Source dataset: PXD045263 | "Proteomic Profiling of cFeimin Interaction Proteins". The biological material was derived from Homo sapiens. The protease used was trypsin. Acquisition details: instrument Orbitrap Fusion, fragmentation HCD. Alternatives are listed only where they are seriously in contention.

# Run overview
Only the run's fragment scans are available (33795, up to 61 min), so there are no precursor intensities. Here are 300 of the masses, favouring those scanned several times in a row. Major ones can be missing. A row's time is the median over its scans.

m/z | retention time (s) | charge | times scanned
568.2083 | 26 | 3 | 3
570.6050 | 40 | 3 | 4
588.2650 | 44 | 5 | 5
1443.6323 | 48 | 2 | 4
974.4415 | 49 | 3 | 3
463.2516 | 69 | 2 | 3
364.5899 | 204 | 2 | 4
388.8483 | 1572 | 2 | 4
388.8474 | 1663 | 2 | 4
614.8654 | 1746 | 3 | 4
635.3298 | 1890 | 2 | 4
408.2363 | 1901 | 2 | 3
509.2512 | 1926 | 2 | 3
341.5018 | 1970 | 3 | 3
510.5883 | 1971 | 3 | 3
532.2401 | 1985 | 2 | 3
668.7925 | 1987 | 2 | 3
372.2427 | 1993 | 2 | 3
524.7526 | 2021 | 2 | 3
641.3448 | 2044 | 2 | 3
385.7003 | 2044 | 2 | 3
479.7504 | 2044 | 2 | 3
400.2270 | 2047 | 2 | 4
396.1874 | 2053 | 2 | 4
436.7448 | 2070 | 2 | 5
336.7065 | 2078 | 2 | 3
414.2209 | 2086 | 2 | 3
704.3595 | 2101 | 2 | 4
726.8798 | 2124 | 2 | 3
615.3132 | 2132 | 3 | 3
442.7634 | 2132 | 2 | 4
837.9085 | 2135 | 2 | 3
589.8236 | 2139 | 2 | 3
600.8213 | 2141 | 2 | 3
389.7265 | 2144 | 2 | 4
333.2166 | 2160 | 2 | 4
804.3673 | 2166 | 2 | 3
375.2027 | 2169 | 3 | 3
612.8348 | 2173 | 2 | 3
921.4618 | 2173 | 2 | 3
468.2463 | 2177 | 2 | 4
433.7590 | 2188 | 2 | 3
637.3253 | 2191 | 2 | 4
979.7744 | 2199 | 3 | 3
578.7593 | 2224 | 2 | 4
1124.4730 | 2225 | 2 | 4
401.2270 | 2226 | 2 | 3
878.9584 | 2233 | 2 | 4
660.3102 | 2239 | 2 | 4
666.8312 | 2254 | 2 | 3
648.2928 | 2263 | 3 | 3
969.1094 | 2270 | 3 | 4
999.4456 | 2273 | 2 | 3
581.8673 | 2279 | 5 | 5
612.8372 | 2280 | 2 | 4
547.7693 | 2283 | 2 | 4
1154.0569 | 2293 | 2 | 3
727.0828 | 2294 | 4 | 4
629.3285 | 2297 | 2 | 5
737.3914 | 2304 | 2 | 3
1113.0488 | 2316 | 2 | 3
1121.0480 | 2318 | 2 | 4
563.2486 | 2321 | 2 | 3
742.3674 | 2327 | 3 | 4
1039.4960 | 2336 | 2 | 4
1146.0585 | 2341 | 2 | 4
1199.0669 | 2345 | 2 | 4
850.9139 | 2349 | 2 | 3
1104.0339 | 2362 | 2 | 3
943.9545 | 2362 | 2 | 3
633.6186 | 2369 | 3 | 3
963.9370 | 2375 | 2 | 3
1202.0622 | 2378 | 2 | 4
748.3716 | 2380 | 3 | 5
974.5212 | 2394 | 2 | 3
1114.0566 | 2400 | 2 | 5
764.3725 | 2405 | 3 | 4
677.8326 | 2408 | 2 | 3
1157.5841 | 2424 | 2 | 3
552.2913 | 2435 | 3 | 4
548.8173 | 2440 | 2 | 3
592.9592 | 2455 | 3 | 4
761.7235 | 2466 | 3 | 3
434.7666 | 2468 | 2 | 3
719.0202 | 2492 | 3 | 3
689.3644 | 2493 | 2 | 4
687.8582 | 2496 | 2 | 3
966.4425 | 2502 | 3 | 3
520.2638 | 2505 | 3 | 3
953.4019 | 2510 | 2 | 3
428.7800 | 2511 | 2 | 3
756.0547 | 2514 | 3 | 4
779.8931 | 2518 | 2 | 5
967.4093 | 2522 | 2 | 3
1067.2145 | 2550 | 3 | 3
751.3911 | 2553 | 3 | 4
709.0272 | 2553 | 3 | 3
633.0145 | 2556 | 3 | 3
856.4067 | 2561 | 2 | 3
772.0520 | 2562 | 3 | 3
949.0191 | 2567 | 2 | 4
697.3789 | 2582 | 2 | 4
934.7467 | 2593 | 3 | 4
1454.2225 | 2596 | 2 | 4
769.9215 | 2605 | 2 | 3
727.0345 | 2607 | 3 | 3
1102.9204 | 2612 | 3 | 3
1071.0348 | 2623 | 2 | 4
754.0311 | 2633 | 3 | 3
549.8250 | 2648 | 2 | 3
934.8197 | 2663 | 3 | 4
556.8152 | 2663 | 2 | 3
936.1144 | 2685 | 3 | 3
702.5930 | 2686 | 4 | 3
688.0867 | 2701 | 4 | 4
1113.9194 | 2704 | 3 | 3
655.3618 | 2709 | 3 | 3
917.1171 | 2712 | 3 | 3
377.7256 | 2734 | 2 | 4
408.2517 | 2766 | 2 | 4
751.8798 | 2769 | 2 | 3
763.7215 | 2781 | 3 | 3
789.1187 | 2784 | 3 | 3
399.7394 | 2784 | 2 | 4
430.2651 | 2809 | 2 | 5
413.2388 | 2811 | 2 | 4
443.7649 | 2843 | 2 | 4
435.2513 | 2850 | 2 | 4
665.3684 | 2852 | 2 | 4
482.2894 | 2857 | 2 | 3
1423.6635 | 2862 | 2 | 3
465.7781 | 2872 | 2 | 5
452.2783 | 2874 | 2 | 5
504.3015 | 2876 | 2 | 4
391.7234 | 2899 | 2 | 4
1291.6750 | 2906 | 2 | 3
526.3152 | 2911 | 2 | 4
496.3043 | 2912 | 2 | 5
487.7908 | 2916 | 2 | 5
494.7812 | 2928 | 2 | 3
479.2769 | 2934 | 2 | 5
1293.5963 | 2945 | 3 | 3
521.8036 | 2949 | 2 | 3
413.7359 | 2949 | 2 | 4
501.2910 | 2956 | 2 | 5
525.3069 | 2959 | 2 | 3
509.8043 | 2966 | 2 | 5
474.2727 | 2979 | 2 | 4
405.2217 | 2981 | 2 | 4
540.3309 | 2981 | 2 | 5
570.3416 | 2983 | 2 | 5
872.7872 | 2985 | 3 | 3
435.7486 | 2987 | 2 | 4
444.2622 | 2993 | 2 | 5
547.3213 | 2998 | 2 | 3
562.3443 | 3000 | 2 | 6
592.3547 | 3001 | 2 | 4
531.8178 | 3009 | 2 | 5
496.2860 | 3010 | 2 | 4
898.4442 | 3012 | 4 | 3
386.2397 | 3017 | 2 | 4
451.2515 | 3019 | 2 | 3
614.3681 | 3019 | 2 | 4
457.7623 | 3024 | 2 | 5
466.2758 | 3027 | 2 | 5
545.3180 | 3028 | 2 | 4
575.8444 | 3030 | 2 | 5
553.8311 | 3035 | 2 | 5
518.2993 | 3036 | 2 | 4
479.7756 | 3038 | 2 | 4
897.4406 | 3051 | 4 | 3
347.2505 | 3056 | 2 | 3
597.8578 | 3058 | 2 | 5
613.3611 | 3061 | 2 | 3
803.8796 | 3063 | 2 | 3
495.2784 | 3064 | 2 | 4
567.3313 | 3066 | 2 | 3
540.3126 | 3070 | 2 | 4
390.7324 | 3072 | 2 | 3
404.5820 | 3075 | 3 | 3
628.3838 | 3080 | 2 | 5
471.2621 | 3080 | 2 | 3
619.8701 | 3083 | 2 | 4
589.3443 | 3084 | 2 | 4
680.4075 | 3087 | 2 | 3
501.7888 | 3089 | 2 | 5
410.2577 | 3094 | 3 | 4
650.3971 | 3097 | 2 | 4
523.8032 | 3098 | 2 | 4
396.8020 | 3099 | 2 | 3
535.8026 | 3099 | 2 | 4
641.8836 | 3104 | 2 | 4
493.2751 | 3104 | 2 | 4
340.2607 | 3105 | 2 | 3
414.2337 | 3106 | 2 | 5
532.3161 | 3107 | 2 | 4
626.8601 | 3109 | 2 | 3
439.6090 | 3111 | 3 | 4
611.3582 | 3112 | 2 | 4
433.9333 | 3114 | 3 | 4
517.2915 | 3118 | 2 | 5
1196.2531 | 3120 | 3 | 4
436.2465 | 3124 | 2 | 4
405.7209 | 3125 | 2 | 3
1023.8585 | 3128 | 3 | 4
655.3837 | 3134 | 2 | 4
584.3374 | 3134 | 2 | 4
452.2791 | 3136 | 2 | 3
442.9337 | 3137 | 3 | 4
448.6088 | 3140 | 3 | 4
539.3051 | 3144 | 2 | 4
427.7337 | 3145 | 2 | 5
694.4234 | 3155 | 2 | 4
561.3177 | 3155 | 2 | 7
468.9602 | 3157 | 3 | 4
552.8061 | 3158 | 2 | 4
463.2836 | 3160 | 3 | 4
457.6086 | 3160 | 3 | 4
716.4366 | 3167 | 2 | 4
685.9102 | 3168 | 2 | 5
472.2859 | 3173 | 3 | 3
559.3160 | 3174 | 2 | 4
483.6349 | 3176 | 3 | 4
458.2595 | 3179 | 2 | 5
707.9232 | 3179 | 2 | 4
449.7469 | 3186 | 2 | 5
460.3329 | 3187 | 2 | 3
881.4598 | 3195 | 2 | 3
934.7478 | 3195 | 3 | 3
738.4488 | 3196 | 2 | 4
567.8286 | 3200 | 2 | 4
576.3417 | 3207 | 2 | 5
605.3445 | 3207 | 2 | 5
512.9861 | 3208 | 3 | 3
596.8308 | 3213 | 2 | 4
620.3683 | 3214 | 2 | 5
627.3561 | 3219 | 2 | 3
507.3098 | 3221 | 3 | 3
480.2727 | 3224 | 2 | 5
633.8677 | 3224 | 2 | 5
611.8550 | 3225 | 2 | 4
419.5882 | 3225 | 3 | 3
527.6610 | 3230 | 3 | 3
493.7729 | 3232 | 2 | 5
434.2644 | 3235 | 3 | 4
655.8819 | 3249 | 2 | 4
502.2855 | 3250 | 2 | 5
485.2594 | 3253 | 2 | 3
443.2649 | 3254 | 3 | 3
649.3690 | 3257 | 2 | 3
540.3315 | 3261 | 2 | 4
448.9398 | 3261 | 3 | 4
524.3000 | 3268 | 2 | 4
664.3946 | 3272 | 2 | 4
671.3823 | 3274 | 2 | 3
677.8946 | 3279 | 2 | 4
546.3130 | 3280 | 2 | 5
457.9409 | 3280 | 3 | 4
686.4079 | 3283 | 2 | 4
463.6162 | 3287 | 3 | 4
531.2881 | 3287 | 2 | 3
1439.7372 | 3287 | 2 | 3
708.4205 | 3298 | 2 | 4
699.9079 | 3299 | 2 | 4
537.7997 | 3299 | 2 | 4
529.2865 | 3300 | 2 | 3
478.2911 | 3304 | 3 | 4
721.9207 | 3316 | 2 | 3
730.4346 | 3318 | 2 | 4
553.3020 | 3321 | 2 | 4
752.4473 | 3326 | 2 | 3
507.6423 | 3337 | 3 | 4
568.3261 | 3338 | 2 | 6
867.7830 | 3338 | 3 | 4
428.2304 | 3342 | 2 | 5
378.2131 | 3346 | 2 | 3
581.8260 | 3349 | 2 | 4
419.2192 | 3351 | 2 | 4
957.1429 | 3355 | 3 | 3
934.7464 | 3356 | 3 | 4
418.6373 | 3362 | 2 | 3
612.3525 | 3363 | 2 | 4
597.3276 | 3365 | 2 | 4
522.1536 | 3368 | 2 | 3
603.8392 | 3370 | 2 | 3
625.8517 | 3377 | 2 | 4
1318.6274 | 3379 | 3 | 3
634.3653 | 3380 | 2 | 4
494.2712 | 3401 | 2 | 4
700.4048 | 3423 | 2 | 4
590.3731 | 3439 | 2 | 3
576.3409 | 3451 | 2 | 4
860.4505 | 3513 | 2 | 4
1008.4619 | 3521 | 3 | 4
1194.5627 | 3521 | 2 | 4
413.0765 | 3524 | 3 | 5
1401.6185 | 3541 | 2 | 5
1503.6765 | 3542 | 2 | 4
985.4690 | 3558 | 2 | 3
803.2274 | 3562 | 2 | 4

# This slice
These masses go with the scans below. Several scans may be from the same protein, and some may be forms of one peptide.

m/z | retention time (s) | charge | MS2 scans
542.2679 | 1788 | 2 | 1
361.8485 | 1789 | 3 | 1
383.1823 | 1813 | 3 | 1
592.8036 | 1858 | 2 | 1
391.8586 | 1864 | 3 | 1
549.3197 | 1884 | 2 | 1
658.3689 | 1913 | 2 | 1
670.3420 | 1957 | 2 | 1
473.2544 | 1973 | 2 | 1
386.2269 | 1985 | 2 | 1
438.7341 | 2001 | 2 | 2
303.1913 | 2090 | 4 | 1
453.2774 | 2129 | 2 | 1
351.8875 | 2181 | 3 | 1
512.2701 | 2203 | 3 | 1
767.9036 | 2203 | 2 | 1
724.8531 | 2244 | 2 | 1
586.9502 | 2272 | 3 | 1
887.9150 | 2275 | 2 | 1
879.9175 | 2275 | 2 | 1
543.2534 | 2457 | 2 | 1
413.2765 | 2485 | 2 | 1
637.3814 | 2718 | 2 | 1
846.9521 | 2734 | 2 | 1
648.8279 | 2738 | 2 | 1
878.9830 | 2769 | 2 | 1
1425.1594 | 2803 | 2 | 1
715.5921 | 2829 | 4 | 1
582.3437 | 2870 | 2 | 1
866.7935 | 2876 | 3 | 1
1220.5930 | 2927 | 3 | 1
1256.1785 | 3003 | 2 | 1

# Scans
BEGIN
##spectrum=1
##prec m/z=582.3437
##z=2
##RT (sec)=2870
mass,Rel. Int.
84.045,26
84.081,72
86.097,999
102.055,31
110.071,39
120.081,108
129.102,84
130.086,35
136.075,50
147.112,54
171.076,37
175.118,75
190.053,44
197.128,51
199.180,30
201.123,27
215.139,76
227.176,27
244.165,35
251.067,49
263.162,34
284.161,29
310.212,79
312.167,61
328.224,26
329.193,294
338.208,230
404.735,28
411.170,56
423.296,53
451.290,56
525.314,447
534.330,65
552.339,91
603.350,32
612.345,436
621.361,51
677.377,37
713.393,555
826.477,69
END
Ions assigned:
175.118,y1
329.193,y3
525.314,y5
263.162,y5++
612.345,y6
713.393,y7
826.477,y8
338.208,b3
451.290,b4
552.339,b5
312.167,y3-NH3
404.735,y8-H2O++
534.330,b5-H2O
621.361,b6-H2O
84.045,a1
197.128,a2
310.212,a3
423.296,a4
199.180,int LL-CO
215.139,int LT
227.176,int LL
284.161,int SPV
328.224,int LLT
86.097,imm L/I
Likeliest peptide: (pyro)-QLLLTSPVPGR
ID confidence: high
Other possibilities: nothing close
Protein: S1 RNA-binding domain-containing protein 1 (SRBD1, Q8N5C6)

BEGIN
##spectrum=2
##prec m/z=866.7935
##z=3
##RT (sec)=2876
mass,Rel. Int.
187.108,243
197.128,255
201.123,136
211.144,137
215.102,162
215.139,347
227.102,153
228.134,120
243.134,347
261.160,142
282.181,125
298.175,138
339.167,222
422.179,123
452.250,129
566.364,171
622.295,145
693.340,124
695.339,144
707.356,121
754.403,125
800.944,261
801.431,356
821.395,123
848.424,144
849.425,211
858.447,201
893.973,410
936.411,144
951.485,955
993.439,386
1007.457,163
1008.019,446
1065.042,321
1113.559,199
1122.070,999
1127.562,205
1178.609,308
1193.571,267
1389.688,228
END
Ions assigned:
800.944,y13++
858.447,y14++
893.973,y15++
951.485,y16++
1008.019,y17++
1065.042,y18++
1122.070,y19++
1178.609,y20++
243.134,b2
1113.559,y19-NH3++
452.250,b4-H2O
215.139,a2
201.123,int SL
228.134,int IN
Likeliest peptide: ELINNLDADSLREVQQTLEELR
ID confidence: fairly high
Other possibilities: nothing close
Protein: S1 RNA-binding domain-containing protein 1 (SRBD1, Q8N5C6)

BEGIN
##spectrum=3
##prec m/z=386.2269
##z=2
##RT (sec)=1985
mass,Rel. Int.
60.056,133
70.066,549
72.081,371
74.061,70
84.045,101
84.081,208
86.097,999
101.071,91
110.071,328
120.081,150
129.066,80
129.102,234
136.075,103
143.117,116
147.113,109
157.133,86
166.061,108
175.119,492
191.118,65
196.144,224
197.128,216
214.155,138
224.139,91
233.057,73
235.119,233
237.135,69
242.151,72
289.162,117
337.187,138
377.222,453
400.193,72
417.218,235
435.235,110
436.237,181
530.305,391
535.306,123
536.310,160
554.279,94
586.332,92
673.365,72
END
Ions assigned:
175.119,y1
417.218,y3
530.305,y4
242.151,b3
400.193,y3-NH3
224.139,b3-H2O
157.133,a2
214.155,a3
377.222,p-H2O++
84.045,imm Q-NH3
86.097,imm L/I
101.071,imm Q
Likeliest peptide: LAGLNQR
ID confidence: medium
Other possibilities: nothing close
Protein: Utrophin (UTRN, P46939), if the peptide is right

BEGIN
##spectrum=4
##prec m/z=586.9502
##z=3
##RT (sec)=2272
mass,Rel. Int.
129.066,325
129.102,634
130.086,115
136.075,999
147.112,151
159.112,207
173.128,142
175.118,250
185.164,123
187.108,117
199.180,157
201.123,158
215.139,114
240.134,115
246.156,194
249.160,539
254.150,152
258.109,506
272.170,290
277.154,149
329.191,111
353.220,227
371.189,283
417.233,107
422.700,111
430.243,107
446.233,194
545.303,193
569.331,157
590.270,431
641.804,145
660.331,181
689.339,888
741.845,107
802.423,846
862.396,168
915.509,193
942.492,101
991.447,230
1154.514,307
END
Ions assigned:
175.118,y1
246.156,y2
446.233,y4
545.303,y5
660.331,y6
862.396,y7
991.447,y8
1154.514,y9
641.804,y10++
741.845,y12++
277.154,b2
422.700,y7-H2O++
249.160,a2
371.189,int VAEA
136.075,imm Y
Likeliest peptide: YLAEKYEW(ox)DVAEAR
ID confidence: fairly high
Other possibilities: nothing close
Protein: Elongation factor 2 (EEF2, P13639)

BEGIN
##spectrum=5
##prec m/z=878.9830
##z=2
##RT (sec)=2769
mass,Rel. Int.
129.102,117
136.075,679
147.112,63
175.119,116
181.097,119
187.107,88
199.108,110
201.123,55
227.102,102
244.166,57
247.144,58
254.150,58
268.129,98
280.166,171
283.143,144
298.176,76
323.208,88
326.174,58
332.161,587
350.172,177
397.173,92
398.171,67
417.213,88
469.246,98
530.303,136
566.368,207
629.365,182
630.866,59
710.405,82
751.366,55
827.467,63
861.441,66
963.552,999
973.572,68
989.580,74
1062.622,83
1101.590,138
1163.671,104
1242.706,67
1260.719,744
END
Ions assigned:
147.112,y1
710.405,y6
963.552,y9
1062.622,y10
1163.671,y11
1260.719,y12
630.866,y12++
187.107,b2
350.172,b3
129.102,y1-H2O
1242.706,y12-H2O
332.161,b3-H2O
181.097,int PT-H2O
199.108,int PT
201.123,int TV
254.150,int VPG
280.166,int PTV-H2O
298.176,int PTV
398.171,int SYF
417.213,int PGVY
629.365,int PGVYIV
136.075,imm Y
Likeliest peptide: VSYFPTVPGVYIVSTK
ID confidence: high
Other possibilities: nothing close
Protein: Filamin-B (FLNB, O75369)

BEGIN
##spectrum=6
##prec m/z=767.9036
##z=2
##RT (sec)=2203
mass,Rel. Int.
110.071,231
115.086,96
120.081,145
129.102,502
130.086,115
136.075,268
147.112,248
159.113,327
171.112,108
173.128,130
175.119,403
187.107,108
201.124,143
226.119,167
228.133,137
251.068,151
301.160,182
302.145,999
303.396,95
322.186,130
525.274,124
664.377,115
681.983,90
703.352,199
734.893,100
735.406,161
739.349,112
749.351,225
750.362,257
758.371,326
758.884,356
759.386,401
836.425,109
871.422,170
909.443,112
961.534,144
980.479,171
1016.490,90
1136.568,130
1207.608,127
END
Ions assigned:
175.119,y1
664.377,y5
836.425,y7
871.422,b8
758.884,p-H2O++
759.386,p-NH3++
136.075,imm Y
Likeliest peptide: NSLRVEGDNIYVR
ID confidence: fairly high
Other possibilities: nothing close
Protein: Band 4.1-like protein 2 (EPB41L2, O43491)

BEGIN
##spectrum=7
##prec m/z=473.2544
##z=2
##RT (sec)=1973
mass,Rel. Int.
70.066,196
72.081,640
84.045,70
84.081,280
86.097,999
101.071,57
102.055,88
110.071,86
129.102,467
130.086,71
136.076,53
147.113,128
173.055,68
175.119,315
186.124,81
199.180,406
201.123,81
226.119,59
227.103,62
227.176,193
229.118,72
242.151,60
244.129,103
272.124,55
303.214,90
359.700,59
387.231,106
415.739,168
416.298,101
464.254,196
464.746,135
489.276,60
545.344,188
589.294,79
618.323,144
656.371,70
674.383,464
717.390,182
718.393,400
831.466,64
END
Ions assigned:
175.119,y1
303.214,y2
545.344,y4
674.383,y5
387.231,y6++
415.739,y7++
173.055,b2
272.124,b3
656.371,y5-H2O
244.129,a3
201.123,int VE-CO
229.118,int VE
72.081,imm V
84.045,imm E-H2O
84.081,imm K-NH3
86.097,imm L/I
102.055,imm E
Likeliest peptide: DGVEIEKR
ID confidence: high
Other possibilities: nothing close
Protein: Titin (TTN, Q8WZ42)

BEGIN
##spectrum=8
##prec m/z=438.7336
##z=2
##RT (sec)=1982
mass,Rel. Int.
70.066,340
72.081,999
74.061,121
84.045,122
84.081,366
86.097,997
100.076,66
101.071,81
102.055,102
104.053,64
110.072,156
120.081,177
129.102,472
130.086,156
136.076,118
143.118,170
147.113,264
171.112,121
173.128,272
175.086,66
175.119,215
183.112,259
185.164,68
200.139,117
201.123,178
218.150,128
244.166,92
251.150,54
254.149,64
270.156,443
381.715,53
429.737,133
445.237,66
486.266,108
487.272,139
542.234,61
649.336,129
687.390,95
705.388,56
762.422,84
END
Ions assigned:
147.113,y1
218.150,y2
649.336,y6
129.102,y1-H2O
130.086,y1-NH3
201.123,y2-NH3
542.234,b5-H2O
101.071,a1
200.139,a2
429.737,p-H2O++
72.081,imm V
84.045,imm Q-NH3
84.081,imm K-NH3
104.053,imm M
Likeliest peptide: QVSNMVAK
ID confidence: fairly high
Other possibilities: nothing close
Protein: DNA-dependent protein kinase catalytic subunit (PRKDC, P78527)

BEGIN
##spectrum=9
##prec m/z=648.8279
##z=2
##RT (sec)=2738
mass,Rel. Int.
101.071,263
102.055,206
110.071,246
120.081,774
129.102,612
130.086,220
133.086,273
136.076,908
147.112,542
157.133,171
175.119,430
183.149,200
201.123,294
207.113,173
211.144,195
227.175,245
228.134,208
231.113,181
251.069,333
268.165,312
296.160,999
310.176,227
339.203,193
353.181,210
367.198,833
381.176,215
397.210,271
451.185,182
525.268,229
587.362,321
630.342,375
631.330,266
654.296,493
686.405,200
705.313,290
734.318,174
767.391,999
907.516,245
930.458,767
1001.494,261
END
Ions assigned:
147.112,y1
310.176,y2
397.210,y3
525.268,y4
767.391,y6
930.458,y7
1001.494,y8
296.160,b3
367.198,b4
129.102,y1-H2O
130.086,y1-NH3
268.165,a3
339.203,a4
101.071,imm Q
102.055,imm E
136.076,imm Y
Likeliest peptide: (pyro)-QALAYLEQSYK
ID confidence: high
Other possibilities: nothing close
Protein: Nuclear pore complex protein Nup93 (NUP93, Q8N1F7)

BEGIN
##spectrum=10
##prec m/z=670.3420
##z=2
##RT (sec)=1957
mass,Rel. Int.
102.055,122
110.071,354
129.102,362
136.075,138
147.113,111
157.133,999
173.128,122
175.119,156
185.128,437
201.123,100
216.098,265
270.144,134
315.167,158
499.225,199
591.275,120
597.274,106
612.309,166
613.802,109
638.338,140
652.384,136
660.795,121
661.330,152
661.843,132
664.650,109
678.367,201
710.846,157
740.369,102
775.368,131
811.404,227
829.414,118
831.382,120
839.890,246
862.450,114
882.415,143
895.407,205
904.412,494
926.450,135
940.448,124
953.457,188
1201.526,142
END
Ions assigned:
175.119,y1
678.367,y6
926.450,y8
216.098,b2
315.167,b3
862.450,y8-CH4SO
661.330,p-H2O++
110.071,imm H
Likeliest peptide: TNVVTM(ox)PTAHPR
ID confidence: low
Other possibilities: nothing close
Protein: Treacle protein (TCOF1, Q13428), if the peptide is right

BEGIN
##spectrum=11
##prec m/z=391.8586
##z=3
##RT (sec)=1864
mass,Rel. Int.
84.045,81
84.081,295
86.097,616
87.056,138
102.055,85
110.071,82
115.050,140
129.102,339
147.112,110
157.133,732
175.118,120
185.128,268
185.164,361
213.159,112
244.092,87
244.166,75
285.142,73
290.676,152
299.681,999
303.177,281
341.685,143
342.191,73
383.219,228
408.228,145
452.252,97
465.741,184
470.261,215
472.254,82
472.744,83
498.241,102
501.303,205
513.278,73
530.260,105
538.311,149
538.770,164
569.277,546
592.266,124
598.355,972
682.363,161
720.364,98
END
Ions assigned:
175.118,y1
303.177,y2
408.228,y6++
465.741,y7++
530.260,y8++
115.050,b2
244.092,b3
87.056,a2
84.045,imm E-H2O
86.097,imm L/I
102.055,imm E
Likeliest peptide: GGEDLRQDQR
ID confidence: high
Other possibilities: nothing close
Protein: DNA-dependent protein kinase catalytic subunit (PRKDC, P78527)

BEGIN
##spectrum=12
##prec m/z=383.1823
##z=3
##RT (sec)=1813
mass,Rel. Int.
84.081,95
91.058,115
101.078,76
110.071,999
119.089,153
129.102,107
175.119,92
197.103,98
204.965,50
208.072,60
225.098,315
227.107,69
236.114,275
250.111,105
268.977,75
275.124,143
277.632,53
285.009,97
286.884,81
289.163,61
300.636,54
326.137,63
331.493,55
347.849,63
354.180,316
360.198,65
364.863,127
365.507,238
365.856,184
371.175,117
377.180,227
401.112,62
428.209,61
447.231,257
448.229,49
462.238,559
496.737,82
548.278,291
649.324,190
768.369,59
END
Ions assigned:
175.119,y1
360.198,y3
447.231,y4
548.278,y5
649.324,y6
275.124,b2
250.111,b4++
300.636,b5++
768.369,y7-H2O
428.209,y8-H2O++
496.737,y9-H2O++
377.180,p-H2O+++
197.103,int HS-CO
225.098,int HS
110.071,imm H
Likeliest peptide: HHSHTTSQGR
ID confidence: high
Other possibilities: nothing close
Protein: Filaggrin (FLG, P20930), a common contaminant

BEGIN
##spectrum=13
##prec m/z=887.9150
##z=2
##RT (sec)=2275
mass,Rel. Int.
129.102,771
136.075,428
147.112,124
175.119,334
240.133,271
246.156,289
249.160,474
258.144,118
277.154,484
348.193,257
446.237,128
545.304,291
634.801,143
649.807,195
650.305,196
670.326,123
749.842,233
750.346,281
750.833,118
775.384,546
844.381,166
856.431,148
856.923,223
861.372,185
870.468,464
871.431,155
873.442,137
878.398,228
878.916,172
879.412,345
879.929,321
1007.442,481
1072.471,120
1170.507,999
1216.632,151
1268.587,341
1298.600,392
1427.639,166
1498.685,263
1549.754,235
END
Against scan 4, this peptide measures about 15.99 Da heavier. Shared peaks include that scan's b2, y1, y2, y4 and y5. Shifted by that mass, divided by the ion's charge: that scan's y7 to 878.398, y8 to 1007.442, y9 to 1170.507, y10++ to 649.807, y12++ to 749.842.
Ions assigned:
175.119,y1
246.156,y2
446.237,y4
545.304,y5
878.398,y7
1007.442,y8
1170.507,y9
1298.600,y10
649.807,y10++
1427.639,y11
1498.685,y12
749.842,y12++
277.154,b2
348.193,b3
861.372,y7-NH3
249.160,a2
878.916,p-H2O++
879.412,p-NH3++
240.133,int EK-H2O
258.144,int EK
136.075,imm Y
650.305,y10++ isotope
750.346,y12++ isotope
Likeliest peptide: YLAEKYEW(diox)DVAEAR
ID confidence: fairly high
Other possibilities: nothing close
Protein: Elongation factor 2 (EEF2, P13639)

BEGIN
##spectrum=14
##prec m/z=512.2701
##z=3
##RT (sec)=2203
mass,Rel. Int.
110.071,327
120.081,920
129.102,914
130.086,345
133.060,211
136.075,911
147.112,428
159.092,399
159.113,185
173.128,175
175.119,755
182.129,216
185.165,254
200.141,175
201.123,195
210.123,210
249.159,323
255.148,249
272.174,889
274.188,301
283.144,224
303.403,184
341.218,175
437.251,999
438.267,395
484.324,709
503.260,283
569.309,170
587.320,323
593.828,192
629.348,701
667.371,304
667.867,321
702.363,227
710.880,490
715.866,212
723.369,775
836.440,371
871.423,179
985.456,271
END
The same neutral mass as scan 6, at another charge and at about the same time. The peaks in common include scan 6's b8, y1 and y7.
Ions assigned:
175.119,y1
274.188,y2
437.251,y3
836.440,y7
667.371,y11++
710.880,y12++
871.423,b8
985.456,b9
702.363,y12-NH3++
136.075,imm Y
667.867,y11++ isotope
Likeliest peptide: NSLRVEGDNIYVR
ID confidence: high
Other possibilities: nothing close
Protein: Band 4.1-like protein 2 (EPB41L2, O43491)

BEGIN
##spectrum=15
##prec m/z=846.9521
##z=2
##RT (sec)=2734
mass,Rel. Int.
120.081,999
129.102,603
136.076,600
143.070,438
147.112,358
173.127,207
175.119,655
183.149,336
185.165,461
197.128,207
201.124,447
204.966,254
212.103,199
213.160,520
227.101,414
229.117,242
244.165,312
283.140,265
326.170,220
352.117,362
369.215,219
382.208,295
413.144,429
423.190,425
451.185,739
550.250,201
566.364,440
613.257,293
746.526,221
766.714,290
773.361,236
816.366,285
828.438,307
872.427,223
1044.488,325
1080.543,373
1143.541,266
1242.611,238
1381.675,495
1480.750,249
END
Ions assigned:
175.119,y1
1080.543,y8
1381.675,y11
1480.750,y12
213.160,b2
185.165,a2
120.081,imm F
Likeliest peptide: VIVSDVQESFIW(ox)VR
ID confidence: very low
Other possibilities: nothing close
Protein: Splicing factor 3B subunit 3 (SF3B3, Q15393), if the peptide is right

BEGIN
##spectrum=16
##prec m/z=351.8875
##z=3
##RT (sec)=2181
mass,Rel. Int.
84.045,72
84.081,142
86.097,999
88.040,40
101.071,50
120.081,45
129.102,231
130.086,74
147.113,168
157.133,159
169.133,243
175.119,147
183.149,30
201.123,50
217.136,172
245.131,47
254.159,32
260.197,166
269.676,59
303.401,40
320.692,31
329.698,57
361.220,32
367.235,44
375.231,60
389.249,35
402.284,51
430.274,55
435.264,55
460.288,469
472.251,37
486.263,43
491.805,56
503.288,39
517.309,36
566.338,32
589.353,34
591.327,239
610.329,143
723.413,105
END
Ions assigned:
147.113,y1
260.197,y2
435.264,y7++
491.805,y8++
566.338,b5
129.102,y1-H2O
130.086,y1-NH3
157.133,a2
84.045,imm Q-NH3
84.081,imm K-NH3
86.097,imm L/I
88.040,imm D
101.071,imm Q
Likeliest peptide: AIRPQIDLK
ID confidence: high
Other possibilities: nothing close
Protein: DNA-dependent protein kinase catalytic subunit (PRKDC, P78527)

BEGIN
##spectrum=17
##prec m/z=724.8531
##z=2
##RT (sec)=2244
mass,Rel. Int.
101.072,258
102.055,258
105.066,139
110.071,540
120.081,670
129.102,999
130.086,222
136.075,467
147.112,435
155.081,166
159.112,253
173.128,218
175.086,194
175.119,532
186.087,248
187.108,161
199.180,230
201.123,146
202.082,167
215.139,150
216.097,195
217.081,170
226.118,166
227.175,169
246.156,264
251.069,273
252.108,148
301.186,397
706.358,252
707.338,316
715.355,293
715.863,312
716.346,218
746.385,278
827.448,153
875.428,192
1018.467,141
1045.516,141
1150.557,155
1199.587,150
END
Ions assigned: none made
Likeliest peptide: unknown

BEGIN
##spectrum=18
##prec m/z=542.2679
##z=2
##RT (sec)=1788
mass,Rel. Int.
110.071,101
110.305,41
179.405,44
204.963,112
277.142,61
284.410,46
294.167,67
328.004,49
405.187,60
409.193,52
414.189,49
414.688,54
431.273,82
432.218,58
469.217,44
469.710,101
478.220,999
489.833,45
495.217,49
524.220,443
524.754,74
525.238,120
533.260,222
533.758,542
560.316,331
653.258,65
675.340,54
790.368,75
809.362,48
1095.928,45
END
Ions assigned:
431.273,y3
560.316,y4
675.340,y5
790.368,y6
294.167,b2
409.193,b3
524.220,b4
653.258,b5
809.362,b6
405.187,b6++
469.217,b7++
277.142,b2-NH3
533.260,p-H2O++
533.758,p-NH3++
110.071,imm H
Likeliest peptide: HRDDERQK
ID confidence: high
Other possibilities: nothing close
Protein: DNA-dependent protein kinase catalytic subunit (PRKDC, P78527)

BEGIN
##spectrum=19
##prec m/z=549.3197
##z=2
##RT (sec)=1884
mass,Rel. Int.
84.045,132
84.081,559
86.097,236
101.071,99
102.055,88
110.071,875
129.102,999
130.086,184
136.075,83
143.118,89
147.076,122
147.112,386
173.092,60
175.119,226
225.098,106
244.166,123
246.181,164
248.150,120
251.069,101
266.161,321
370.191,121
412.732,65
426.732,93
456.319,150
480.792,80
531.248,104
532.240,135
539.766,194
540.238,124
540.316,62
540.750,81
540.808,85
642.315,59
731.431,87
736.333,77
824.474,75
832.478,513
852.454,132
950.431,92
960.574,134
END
Ions assigned:
147.112,y1
246.181,y2
456.319,y4
731.431,y7
832.478,y8
960.574,y9
480.792,y9++
266.161,b2
642.315,b6
370.191,b7++
852.454,b8
426.732,b8++
129.102,y1-H2O
130.086,y1-NH3
248.150,b2-H2O
540.316,p-H2O++
540.808,p-NH3++
84.081,imm K-NH3
86.097,imm L/I
110.071,imm H
Likeliest peptide: HKTSTSPIVK
ID confidence: high
Other possibilities: nothing close

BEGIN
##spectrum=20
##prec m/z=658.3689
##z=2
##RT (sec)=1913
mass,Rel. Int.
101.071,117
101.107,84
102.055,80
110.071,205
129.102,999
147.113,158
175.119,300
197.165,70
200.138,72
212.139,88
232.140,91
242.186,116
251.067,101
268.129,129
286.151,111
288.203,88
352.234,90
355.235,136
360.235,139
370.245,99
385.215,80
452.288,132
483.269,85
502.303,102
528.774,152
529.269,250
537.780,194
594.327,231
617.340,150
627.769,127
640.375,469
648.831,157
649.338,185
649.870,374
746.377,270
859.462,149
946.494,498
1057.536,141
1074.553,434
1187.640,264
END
Ions assigned:
175.119,y1
232.140,y2
360.235,y3
617.340,y5
746.377,y6
859.462,y7
946.494,y8
1074.553,y9
537.780,y9++
1187.640,y10
594.327,y10++
242.186,b2
370.245,b3
1057.536,y9-NH3
528.774,y9-H2O++
529.269,y9-NH3++
352.234,b3-H2O
101.107,a1
101.071,imm Q
102.055,imm E
Likeliest peptide: KLQSLEQEKGR
ID confidence: high
Other possibilities: nothing close
Protein: Neurabin-2 (PPP1R9B, Q96SB3)

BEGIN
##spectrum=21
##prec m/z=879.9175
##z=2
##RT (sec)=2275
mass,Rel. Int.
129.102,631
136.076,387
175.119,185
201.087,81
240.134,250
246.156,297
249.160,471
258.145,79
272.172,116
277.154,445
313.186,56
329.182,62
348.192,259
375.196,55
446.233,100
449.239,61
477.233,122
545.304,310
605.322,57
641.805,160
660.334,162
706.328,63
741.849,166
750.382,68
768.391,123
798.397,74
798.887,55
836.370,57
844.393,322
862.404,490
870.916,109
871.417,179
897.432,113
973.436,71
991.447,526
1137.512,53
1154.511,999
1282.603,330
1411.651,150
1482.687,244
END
The same neutral mass as scan 4, at another charge and at about the same time. Shared peaks include that scan's y4, y5, y6, y7, y8, y9, y10++ and y12++.
Ions assigned:
175.119,y1
246.156,y2
375.196,y3
446.233,y4
545.304,y5
660.334,y6
862.404,y7
991.447,y8
1154.511,y9
1282.603,y10
641.805,y10++
1411.651,y11
706.328,y11++
1482.687,y12
741.849,y12++
798.397,y13++
277.154,b2
348.192,b3
477.233,b4
605.322,b5
768.391,b6
897.432,b7
844.393,y7-H2O
973.436,y8-H2O
750.382,b6-H2O
249.160,a2
449.239,a4
870.916,p-H2O++
201.087,int AE
240.134,int EK-H2O
258.145,int EK
329.182,int AEK
136.076,imm Y
871.417,p-H2O++ isotope
Likeliest peptide: YLAEKYEW(ox)DVAEAR
ID confidence: fairly high
Other possibilities: nothing close
Protein: Elongation factor 2 (EEF2, P13639)

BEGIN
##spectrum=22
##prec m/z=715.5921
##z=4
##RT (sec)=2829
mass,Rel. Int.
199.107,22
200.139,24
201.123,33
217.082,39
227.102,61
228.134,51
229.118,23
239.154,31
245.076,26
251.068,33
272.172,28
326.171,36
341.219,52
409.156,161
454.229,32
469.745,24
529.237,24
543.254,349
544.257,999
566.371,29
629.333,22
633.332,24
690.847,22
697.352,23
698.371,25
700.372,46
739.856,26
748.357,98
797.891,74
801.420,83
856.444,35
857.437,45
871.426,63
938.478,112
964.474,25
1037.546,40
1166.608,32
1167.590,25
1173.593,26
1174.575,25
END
Ions assigned: none made
Likeliest peptide: none found

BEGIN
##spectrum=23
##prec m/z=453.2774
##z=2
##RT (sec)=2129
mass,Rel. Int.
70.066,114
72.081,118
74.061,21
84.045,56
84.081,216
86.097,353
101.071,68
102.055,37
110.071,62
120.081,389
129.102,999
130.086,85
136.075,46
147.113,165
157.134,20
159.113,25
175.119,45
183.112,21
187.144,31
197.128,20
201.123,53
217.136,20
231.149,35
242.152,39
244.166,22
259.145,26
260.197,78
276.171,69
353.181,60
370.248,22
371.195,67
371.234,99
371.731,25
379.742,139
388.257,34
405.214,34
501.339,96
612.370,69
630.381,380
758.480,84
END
Ions assigned:
147.113,y1
260.197,y2
388.257,y3
501.339,y4
630.381,y5
758.480,y6
379.742,y6++
276.171,b2
405.214,b3
129.102,y1-H2O
130.086,y1-NH3
370.248,y3-H2O
371.234,y3-NH3
612.370,y5-H2O
259.145,b2-NH3
242.152,int LQ
353.181,int ELQ-H2O
371.195,int ELQ
84.045,imm E-H2O
84.081,imm K-NH3
86.097,imm L/I
101.071,imm Q
102.055,imm E
120.081,imm F
Likeliest peptide: FKELQIK
ID confidence: high
Other possibilities: nothing close
Protein: Neurabin-2 (PPP1R9B, Q96SB3) (or a close relative)

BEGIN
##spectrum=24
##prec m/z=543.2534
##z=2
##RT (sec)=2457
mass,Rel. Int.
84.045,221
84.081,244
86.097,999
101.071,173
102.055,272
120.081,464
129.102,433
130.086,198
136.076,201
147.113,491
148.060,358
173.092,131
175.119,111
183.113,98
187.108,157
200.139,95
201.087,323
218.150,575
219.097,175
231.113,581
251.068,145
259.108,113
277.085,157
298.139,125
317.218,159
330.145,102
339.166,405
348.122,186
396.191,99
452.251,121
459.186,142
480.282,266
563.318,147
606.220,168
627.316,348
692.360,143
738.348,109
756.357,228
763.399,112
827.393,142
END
Ions assigned:
147.113,y1
218.150,y2
317.218,y3
480.282,y4
627.316,y5
756.357,y6
827.393,y7
259.108,b2
330.145,b3
459.186,b4
606.220,b5
129.102,y1-H2O
130.086,y1-NH3
200.139,y2-H2O
563.318,y5-CH4SO
692.360,y6-CH4SO
738.348,y6-H2O
763.399,y7-CH4SO
84.045,a1
231.113,a2
173.092,int AE-CO
201.087,int AE
277.085,int EM(ox)
348.122,int AEM(ox)
84.081,imm K-NH3
101.071,imm Q
102.055,imm E
120.081,imm F
136.076,imm Y
Likeliest peptide: (pyro)-QFAEM(ox)YVAK
ID confidence: high
Other possibilities: nothing close
Protein: Elongation factor 2 (EEF2, P13639)

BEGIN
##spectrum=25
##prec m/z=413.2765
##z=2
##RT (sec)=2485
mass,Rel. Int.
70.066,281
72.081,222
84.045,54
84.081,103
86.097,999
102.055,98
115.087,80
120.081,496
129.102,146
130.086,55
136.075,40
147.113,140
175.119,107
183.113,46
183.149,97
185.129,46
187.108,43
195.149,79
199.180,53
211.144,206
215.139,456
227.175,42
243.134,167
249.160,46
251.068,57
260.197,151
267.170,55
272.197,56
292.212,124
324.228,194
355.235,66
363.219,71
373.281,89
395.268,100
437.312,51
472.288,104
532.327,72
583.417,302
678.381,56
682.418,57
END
Ions assigned:
147.113,y1
260.197,y2
373.281,y3
583.417,y5
292.212,y5++
243.134,b2
129.102,y1-H2O
130.086,y1-NH3
215.139,a2
183.149,int PL-CO
199.180,int LI-CO
211.144,int PL
227.175,int LI
324.228,int PLI
437.312,int PLIL
70.066,imm P
84.045,imm E-H2O
84.081,imm K-NH3
86.097,imm L/I
102.055,imm E
Likeliest peptide: LEPLILK
ID confidence: very low
Other possibilities: IEPILLK [very low]; LEPILLK [very low]; LEPLLLK [very low]
Protein: Phospholipase DDHD1 (DDHD1, Q8NEL9) (or a close relative)

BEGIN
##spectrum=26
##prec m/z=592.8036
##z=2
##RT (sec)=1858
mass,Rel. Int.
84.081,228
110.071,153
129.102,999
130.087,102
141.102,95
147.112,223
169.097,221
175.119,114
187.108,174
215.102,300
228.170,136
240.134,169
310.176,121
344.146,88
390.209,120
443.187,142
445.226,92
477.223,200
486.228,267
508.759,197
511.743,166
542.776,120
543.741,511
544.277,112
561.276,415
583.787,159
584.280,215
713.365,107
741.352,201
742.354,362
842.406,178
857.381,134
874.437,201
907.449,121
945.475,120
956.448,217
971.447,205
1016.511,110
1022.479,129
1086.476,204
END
Ions assigned:
175.119,y1
874.437,y9
945.475,y10
1016.511,y11
508.759,y11++
544.277,y12++
169.097,b2
240.134,b3
141.102,a2
84.081,imm K-NH3
Likeliest peptide: PAAAGGDKEAAAR
ID confidence: fairly high
Other possibilities: nothing close
Protein: Neurabin-2 (PPP1R9B, Q96SB3)

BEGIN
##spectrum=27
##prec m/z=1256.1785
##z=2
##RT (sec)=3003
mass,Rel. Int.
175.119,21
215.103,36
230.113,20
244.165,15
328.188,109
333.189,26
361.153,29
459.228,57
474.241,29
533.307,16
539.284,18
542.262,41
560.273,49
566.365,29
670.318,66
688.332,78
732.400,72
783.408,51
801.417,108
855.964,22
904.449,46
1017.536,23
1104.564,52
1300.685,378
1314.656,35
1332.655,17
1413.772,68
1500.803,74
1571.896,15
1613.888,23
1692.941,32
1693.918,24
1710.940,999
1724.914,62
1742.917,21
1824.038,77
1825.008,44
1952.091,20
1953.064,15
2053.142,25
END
Ions assigned: none made
Likeliest peptide: no confident match

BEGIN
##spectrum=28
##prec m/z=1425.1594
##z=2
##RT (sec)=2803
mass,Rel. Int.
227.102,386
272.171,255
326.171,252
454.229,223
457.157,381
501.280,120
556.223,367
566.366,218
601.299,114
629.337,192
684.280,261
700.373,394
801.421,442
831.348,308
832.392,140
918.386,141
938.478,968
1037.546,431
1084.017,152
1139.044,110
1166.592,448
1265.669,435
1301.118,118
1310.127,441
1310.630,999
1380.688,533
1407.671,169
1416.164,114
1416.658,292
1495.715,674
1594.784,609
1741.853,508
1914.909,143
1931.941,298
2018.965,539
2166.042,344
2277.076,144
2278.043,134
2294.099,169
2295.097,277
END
Ions assigned:
272.171,y2
501.280,y4
629.337,y5
700.373,y6
801.421,y7
938.478,y8
1037.546,y9
1166.592,y10
1265.669,y11
1380.688,y12
1495.715,y13
1594.784,y14
1741.853,y15
1931.941,y16
2018.965,y17
2166.042,y18
2294.099,y19
1310.127,y22++
457.157,b4
556.223,b5
684.280,b6
831.348,b7
918.386,b8
1914.909,y16-NH3
2277.076,y19-NH3
1139.044,y19-NH3++
1301.118,y22-H2O++
1416.164,p-H2O++
1416.658,p-NH3++
227.102,int PE
326.171,int PEV
454.229,int PEVQ
601.299,int PEVQF
1310.630,y22++ isotope
2295.097,y19 isotope
Likeliest peptide: DDPEVQFSW(kyn)FVDDVEVHTAQTQPR
ID confidence: fairly high
Other possibilities: nothing close

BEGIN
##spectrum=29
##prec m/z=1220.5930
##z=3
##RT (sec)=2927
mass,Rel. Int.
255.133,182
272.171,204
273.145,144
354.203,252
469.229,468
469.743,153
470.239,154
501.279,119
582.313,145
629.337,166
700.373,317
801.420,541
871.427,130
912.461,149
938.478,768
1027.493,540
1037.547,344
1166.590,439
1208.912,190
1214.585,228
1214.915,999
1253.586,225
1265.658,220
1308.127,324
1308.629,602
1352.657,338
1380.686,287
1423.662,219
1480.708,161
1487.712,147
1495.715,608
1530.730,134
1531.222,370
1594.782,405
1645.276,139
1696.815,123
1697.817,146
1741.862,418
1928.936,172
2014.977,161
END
Ions assigned:
1265.658,y11
1380.686,y12
1495.715,y13
1697.817,y15
Likeliest peptide: YTFESDKGLYQLTINSVTTDDDAEYTVVARNK via the M+3 peak
ID confidence: low
Other possibilities: YTFESDKGLYQLTIN(deam)SVTTDDDAEYTVVARNK via the M+2 peak [very low]
Protein: Titin (TTN, Q8WZ42), if the peptide is right

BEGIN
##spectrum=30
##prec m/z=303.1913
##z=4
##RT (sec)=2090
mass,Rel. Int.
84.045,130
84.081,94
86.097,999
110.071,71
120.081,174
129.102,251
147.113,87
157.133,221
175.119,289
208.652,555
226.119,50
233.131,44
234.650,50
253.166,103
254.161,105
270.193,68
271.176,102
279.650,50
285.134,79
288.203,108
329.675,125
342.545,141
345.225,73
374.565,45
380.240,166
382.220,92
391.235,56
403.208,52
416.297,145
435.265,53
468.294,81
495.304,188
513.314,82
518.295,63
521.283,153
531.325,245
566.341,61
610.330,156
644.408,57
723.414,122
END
Compared with scan 16, this peptide measures about 156.10 Da heavier. The peaks in common include scan 16's b5. Moved by the same mass, divided by the ion's charge: scan 16's y2 to 416.297 (y3 here), y7++ to 513.314 (y8++ here).
Ions assigned:
175.119,y1
416.297,y3
208.652,y3++
531.325,y4
644.408,y5
435.265,y7++
513.314,y8++
342.545,y8+++
380.240,y9+++
566.341,b5
157.133,a2
226.119,int PQ
254.161,int RP
270.193,int IR
382.220,int RPQ
495.304,int IRPQ
84.045,imm Q-NH3
84.081,imm K-NH3
86.097,imm L/I
Likeliest peptide: AIRPQIDLKR
ID confidence: fairly high
Other possibilities: nothing close
Protein: DNA-dependent protein kinase catalytic subunit (PRKDC, P78527)

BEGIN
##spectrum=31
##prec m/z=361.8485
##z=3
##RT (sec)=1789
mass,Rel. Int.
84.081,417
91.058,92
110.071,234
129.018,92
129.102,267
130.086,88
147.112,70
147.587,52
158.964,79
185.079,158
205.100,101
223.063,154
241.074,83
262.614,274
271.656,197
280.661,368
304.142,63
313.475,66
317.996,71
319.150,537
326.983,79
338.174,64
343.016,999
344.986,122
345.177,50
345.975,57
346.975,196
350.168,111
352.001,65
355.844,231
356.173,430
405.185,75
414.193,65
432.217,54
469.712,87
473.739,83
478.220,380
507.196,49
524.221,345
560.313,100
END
The same neutral mass as scan 18, in a different charge state and at about the same time. Recurring here: scan 18's b4, b6++ and y4.
Ions assigned:
147.112,y1
560.313,y4
280.661,y4++
338.174,y5++
473.739,y7++
147.587,b2++
205.100,b3++
524.221,b4
262.614,b4++
405.185,b6++
129.102,y1-H2O
130.086,y1-NH3
271.656,y4-H2O++
507.196,b4-NH3
355.844,p-H2O+++
356.173,p-NH3+++
84.081,imm K-NH3
110.071,imm H
Likeliest peptide: HRDDERQK
ID confidence: high
Other possibilities: nothing close
Protein: DNA-dependent protein kinase catalytic subunit (PRKDC, P78527)

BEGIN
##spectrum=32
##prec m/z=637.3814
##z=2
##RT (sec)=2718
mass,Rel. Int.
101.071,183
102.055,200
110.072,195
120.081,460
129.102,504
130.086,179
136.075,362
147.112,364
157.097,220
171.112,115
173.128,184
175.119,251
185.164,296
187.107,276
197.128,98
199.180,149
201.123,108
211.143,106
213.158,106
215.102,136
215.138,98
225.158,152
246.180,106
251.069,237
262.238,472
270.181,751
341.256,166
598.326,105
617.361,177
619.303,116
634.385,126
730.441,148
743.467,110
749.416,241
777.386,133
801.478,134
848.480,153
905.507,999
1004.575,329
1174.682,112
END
Ions assigned:
147.112,y1
246.180,y2
634.385,y5
749.416,y6
848.480,y7
905.507,y8
1004.575,y9
1174.682,y11
157.097,b2
270.181,b3
130.086,y1-NH3
341.256,y3-H2O
617.361,y5-NH3
129.102,a2
171.112,int GL
185.164,int LV-CO
187.107,int VD-CO
213.158,int LV
215.102,int VD
101.071,imm Q
120.081,imm F
Likeliest peptide: VGLVGVDQFLVK
ID confidence: high
Other possibilities: nothing close
Protein: Elongation factor 2 (EEF2, P13639)

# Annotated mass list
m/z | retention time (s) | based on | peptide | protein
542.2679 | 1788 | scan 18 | HRDDERQK | PRKDC
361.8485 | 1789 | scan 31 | HRDDERQK | PRKDC
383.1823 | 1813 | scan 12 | HHSHTTSQGR | FLG, a contaminant
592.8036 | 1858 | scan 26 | PAAAGGDKEAAAR | PPP1R9B
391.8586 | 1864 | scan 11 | GGEDLRQDQR | PRKDC
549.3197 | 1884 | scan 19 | HKTSTSPIVK | -
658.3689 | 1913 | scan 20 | KLQSLEQEKGR | PPP1R9B
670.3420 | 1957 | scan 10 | TNVVTM(ox)PTAHPR (uncertain) | TCOF1, if the peptide is right
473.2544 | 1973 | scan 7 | DGVEIEKR | TTN
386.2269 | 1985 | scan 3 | LAGLNQR (uncertain) | UTRN, if the peptide is right
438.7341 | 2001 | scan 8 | QVSNMVAK | PRKDC
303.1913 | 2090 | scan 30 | AIRPQIDLKR | PRKDC
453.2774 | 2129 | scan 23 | FKELQIK | PPP1R9B (or a close relative)
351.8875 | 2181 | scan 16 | AIRPQIDLK | PRKDC
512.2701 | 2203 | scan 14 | NSLRVEGDNIYVR | EPB41L2
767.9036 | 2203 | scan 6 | NSLRVEGDNIYVR | EPB41L2
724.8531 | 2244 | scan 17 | no label | -
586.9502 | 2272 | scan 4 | YLAEKYEW(ox)DVAEAR | EEF2
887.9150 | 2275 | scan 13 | YLAEKYEW(diox)DVAEAR | EEF2
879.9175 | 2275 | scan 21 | YLAEKYEW(ox)DVAEAR | EEF2
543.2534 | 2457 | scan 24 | (pyro)-QFAEM(ox)YVAK | EEF2
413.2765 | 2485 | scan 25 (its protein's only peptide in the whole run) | LEPLILK (I or L uncertain) | DDHD1 (or a close relative) (rests on one peptide)
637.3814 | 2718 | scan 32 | VGLVGVDQFLVK | EEF2
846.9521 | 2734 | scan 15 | VIVSDVQESFIW(ox)VR (only a guess) | SF3B3, if the peptide is right
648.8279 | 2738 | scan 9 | (pyro)-QALAYLEQSYK | NUP93
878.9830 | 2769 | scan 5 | VSYFPTVPGVYIVSTK | FLNB
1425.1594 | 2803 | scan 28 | DDPEVQFSW(kyn)FVDDVEVHTAQTQPR | -
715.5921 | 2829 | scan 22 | no label | -
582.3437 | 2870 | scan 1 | (pyro)-QLLLTSPVPGR | SRBD1
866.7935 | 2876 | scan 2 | ELINNLDADSLREVQQTLEELR | SRBD1
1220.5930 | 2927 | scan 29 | YTFESDKGLYQLTINSVTTDDDAEYTVVARNK via the M+3 peak (only a guess) | TTN, if the peptide is right
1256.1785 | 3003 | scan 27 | no label | -

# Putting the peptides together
- Scans 1 and 2: 2 peptides of S1 RNA-binding domain-containing protein 1 (SRBD1, Q8N5C6). These scans cover residues 251-272 and 527-537 of its 995 residues.
- Scans 4, 13, 21, 24 and 32: 3 peptides of Elongation factor 2 (EEF2, P13639). These scans cover residues 227-235, 470-481 and 634-647 of its 858 residues.
- Scans 8, 11, 16, 18, 30 and 31: 5 peptides of DNA-dependent protein kinase catalytic subunit (PRKDC, P78527). These scans cover residues 255-264, 322-329, 2426-2433 and 3754-3763 of its 4128 residues.
- Scans 20, 23 and 26: 3 peptides of Neurabin-2 (PPP1R9B, Q96SB3). These scans cover residues 156-168, 671-677 and 691-701 of its 817 residues. 1 of the peptides could also come from a close relative.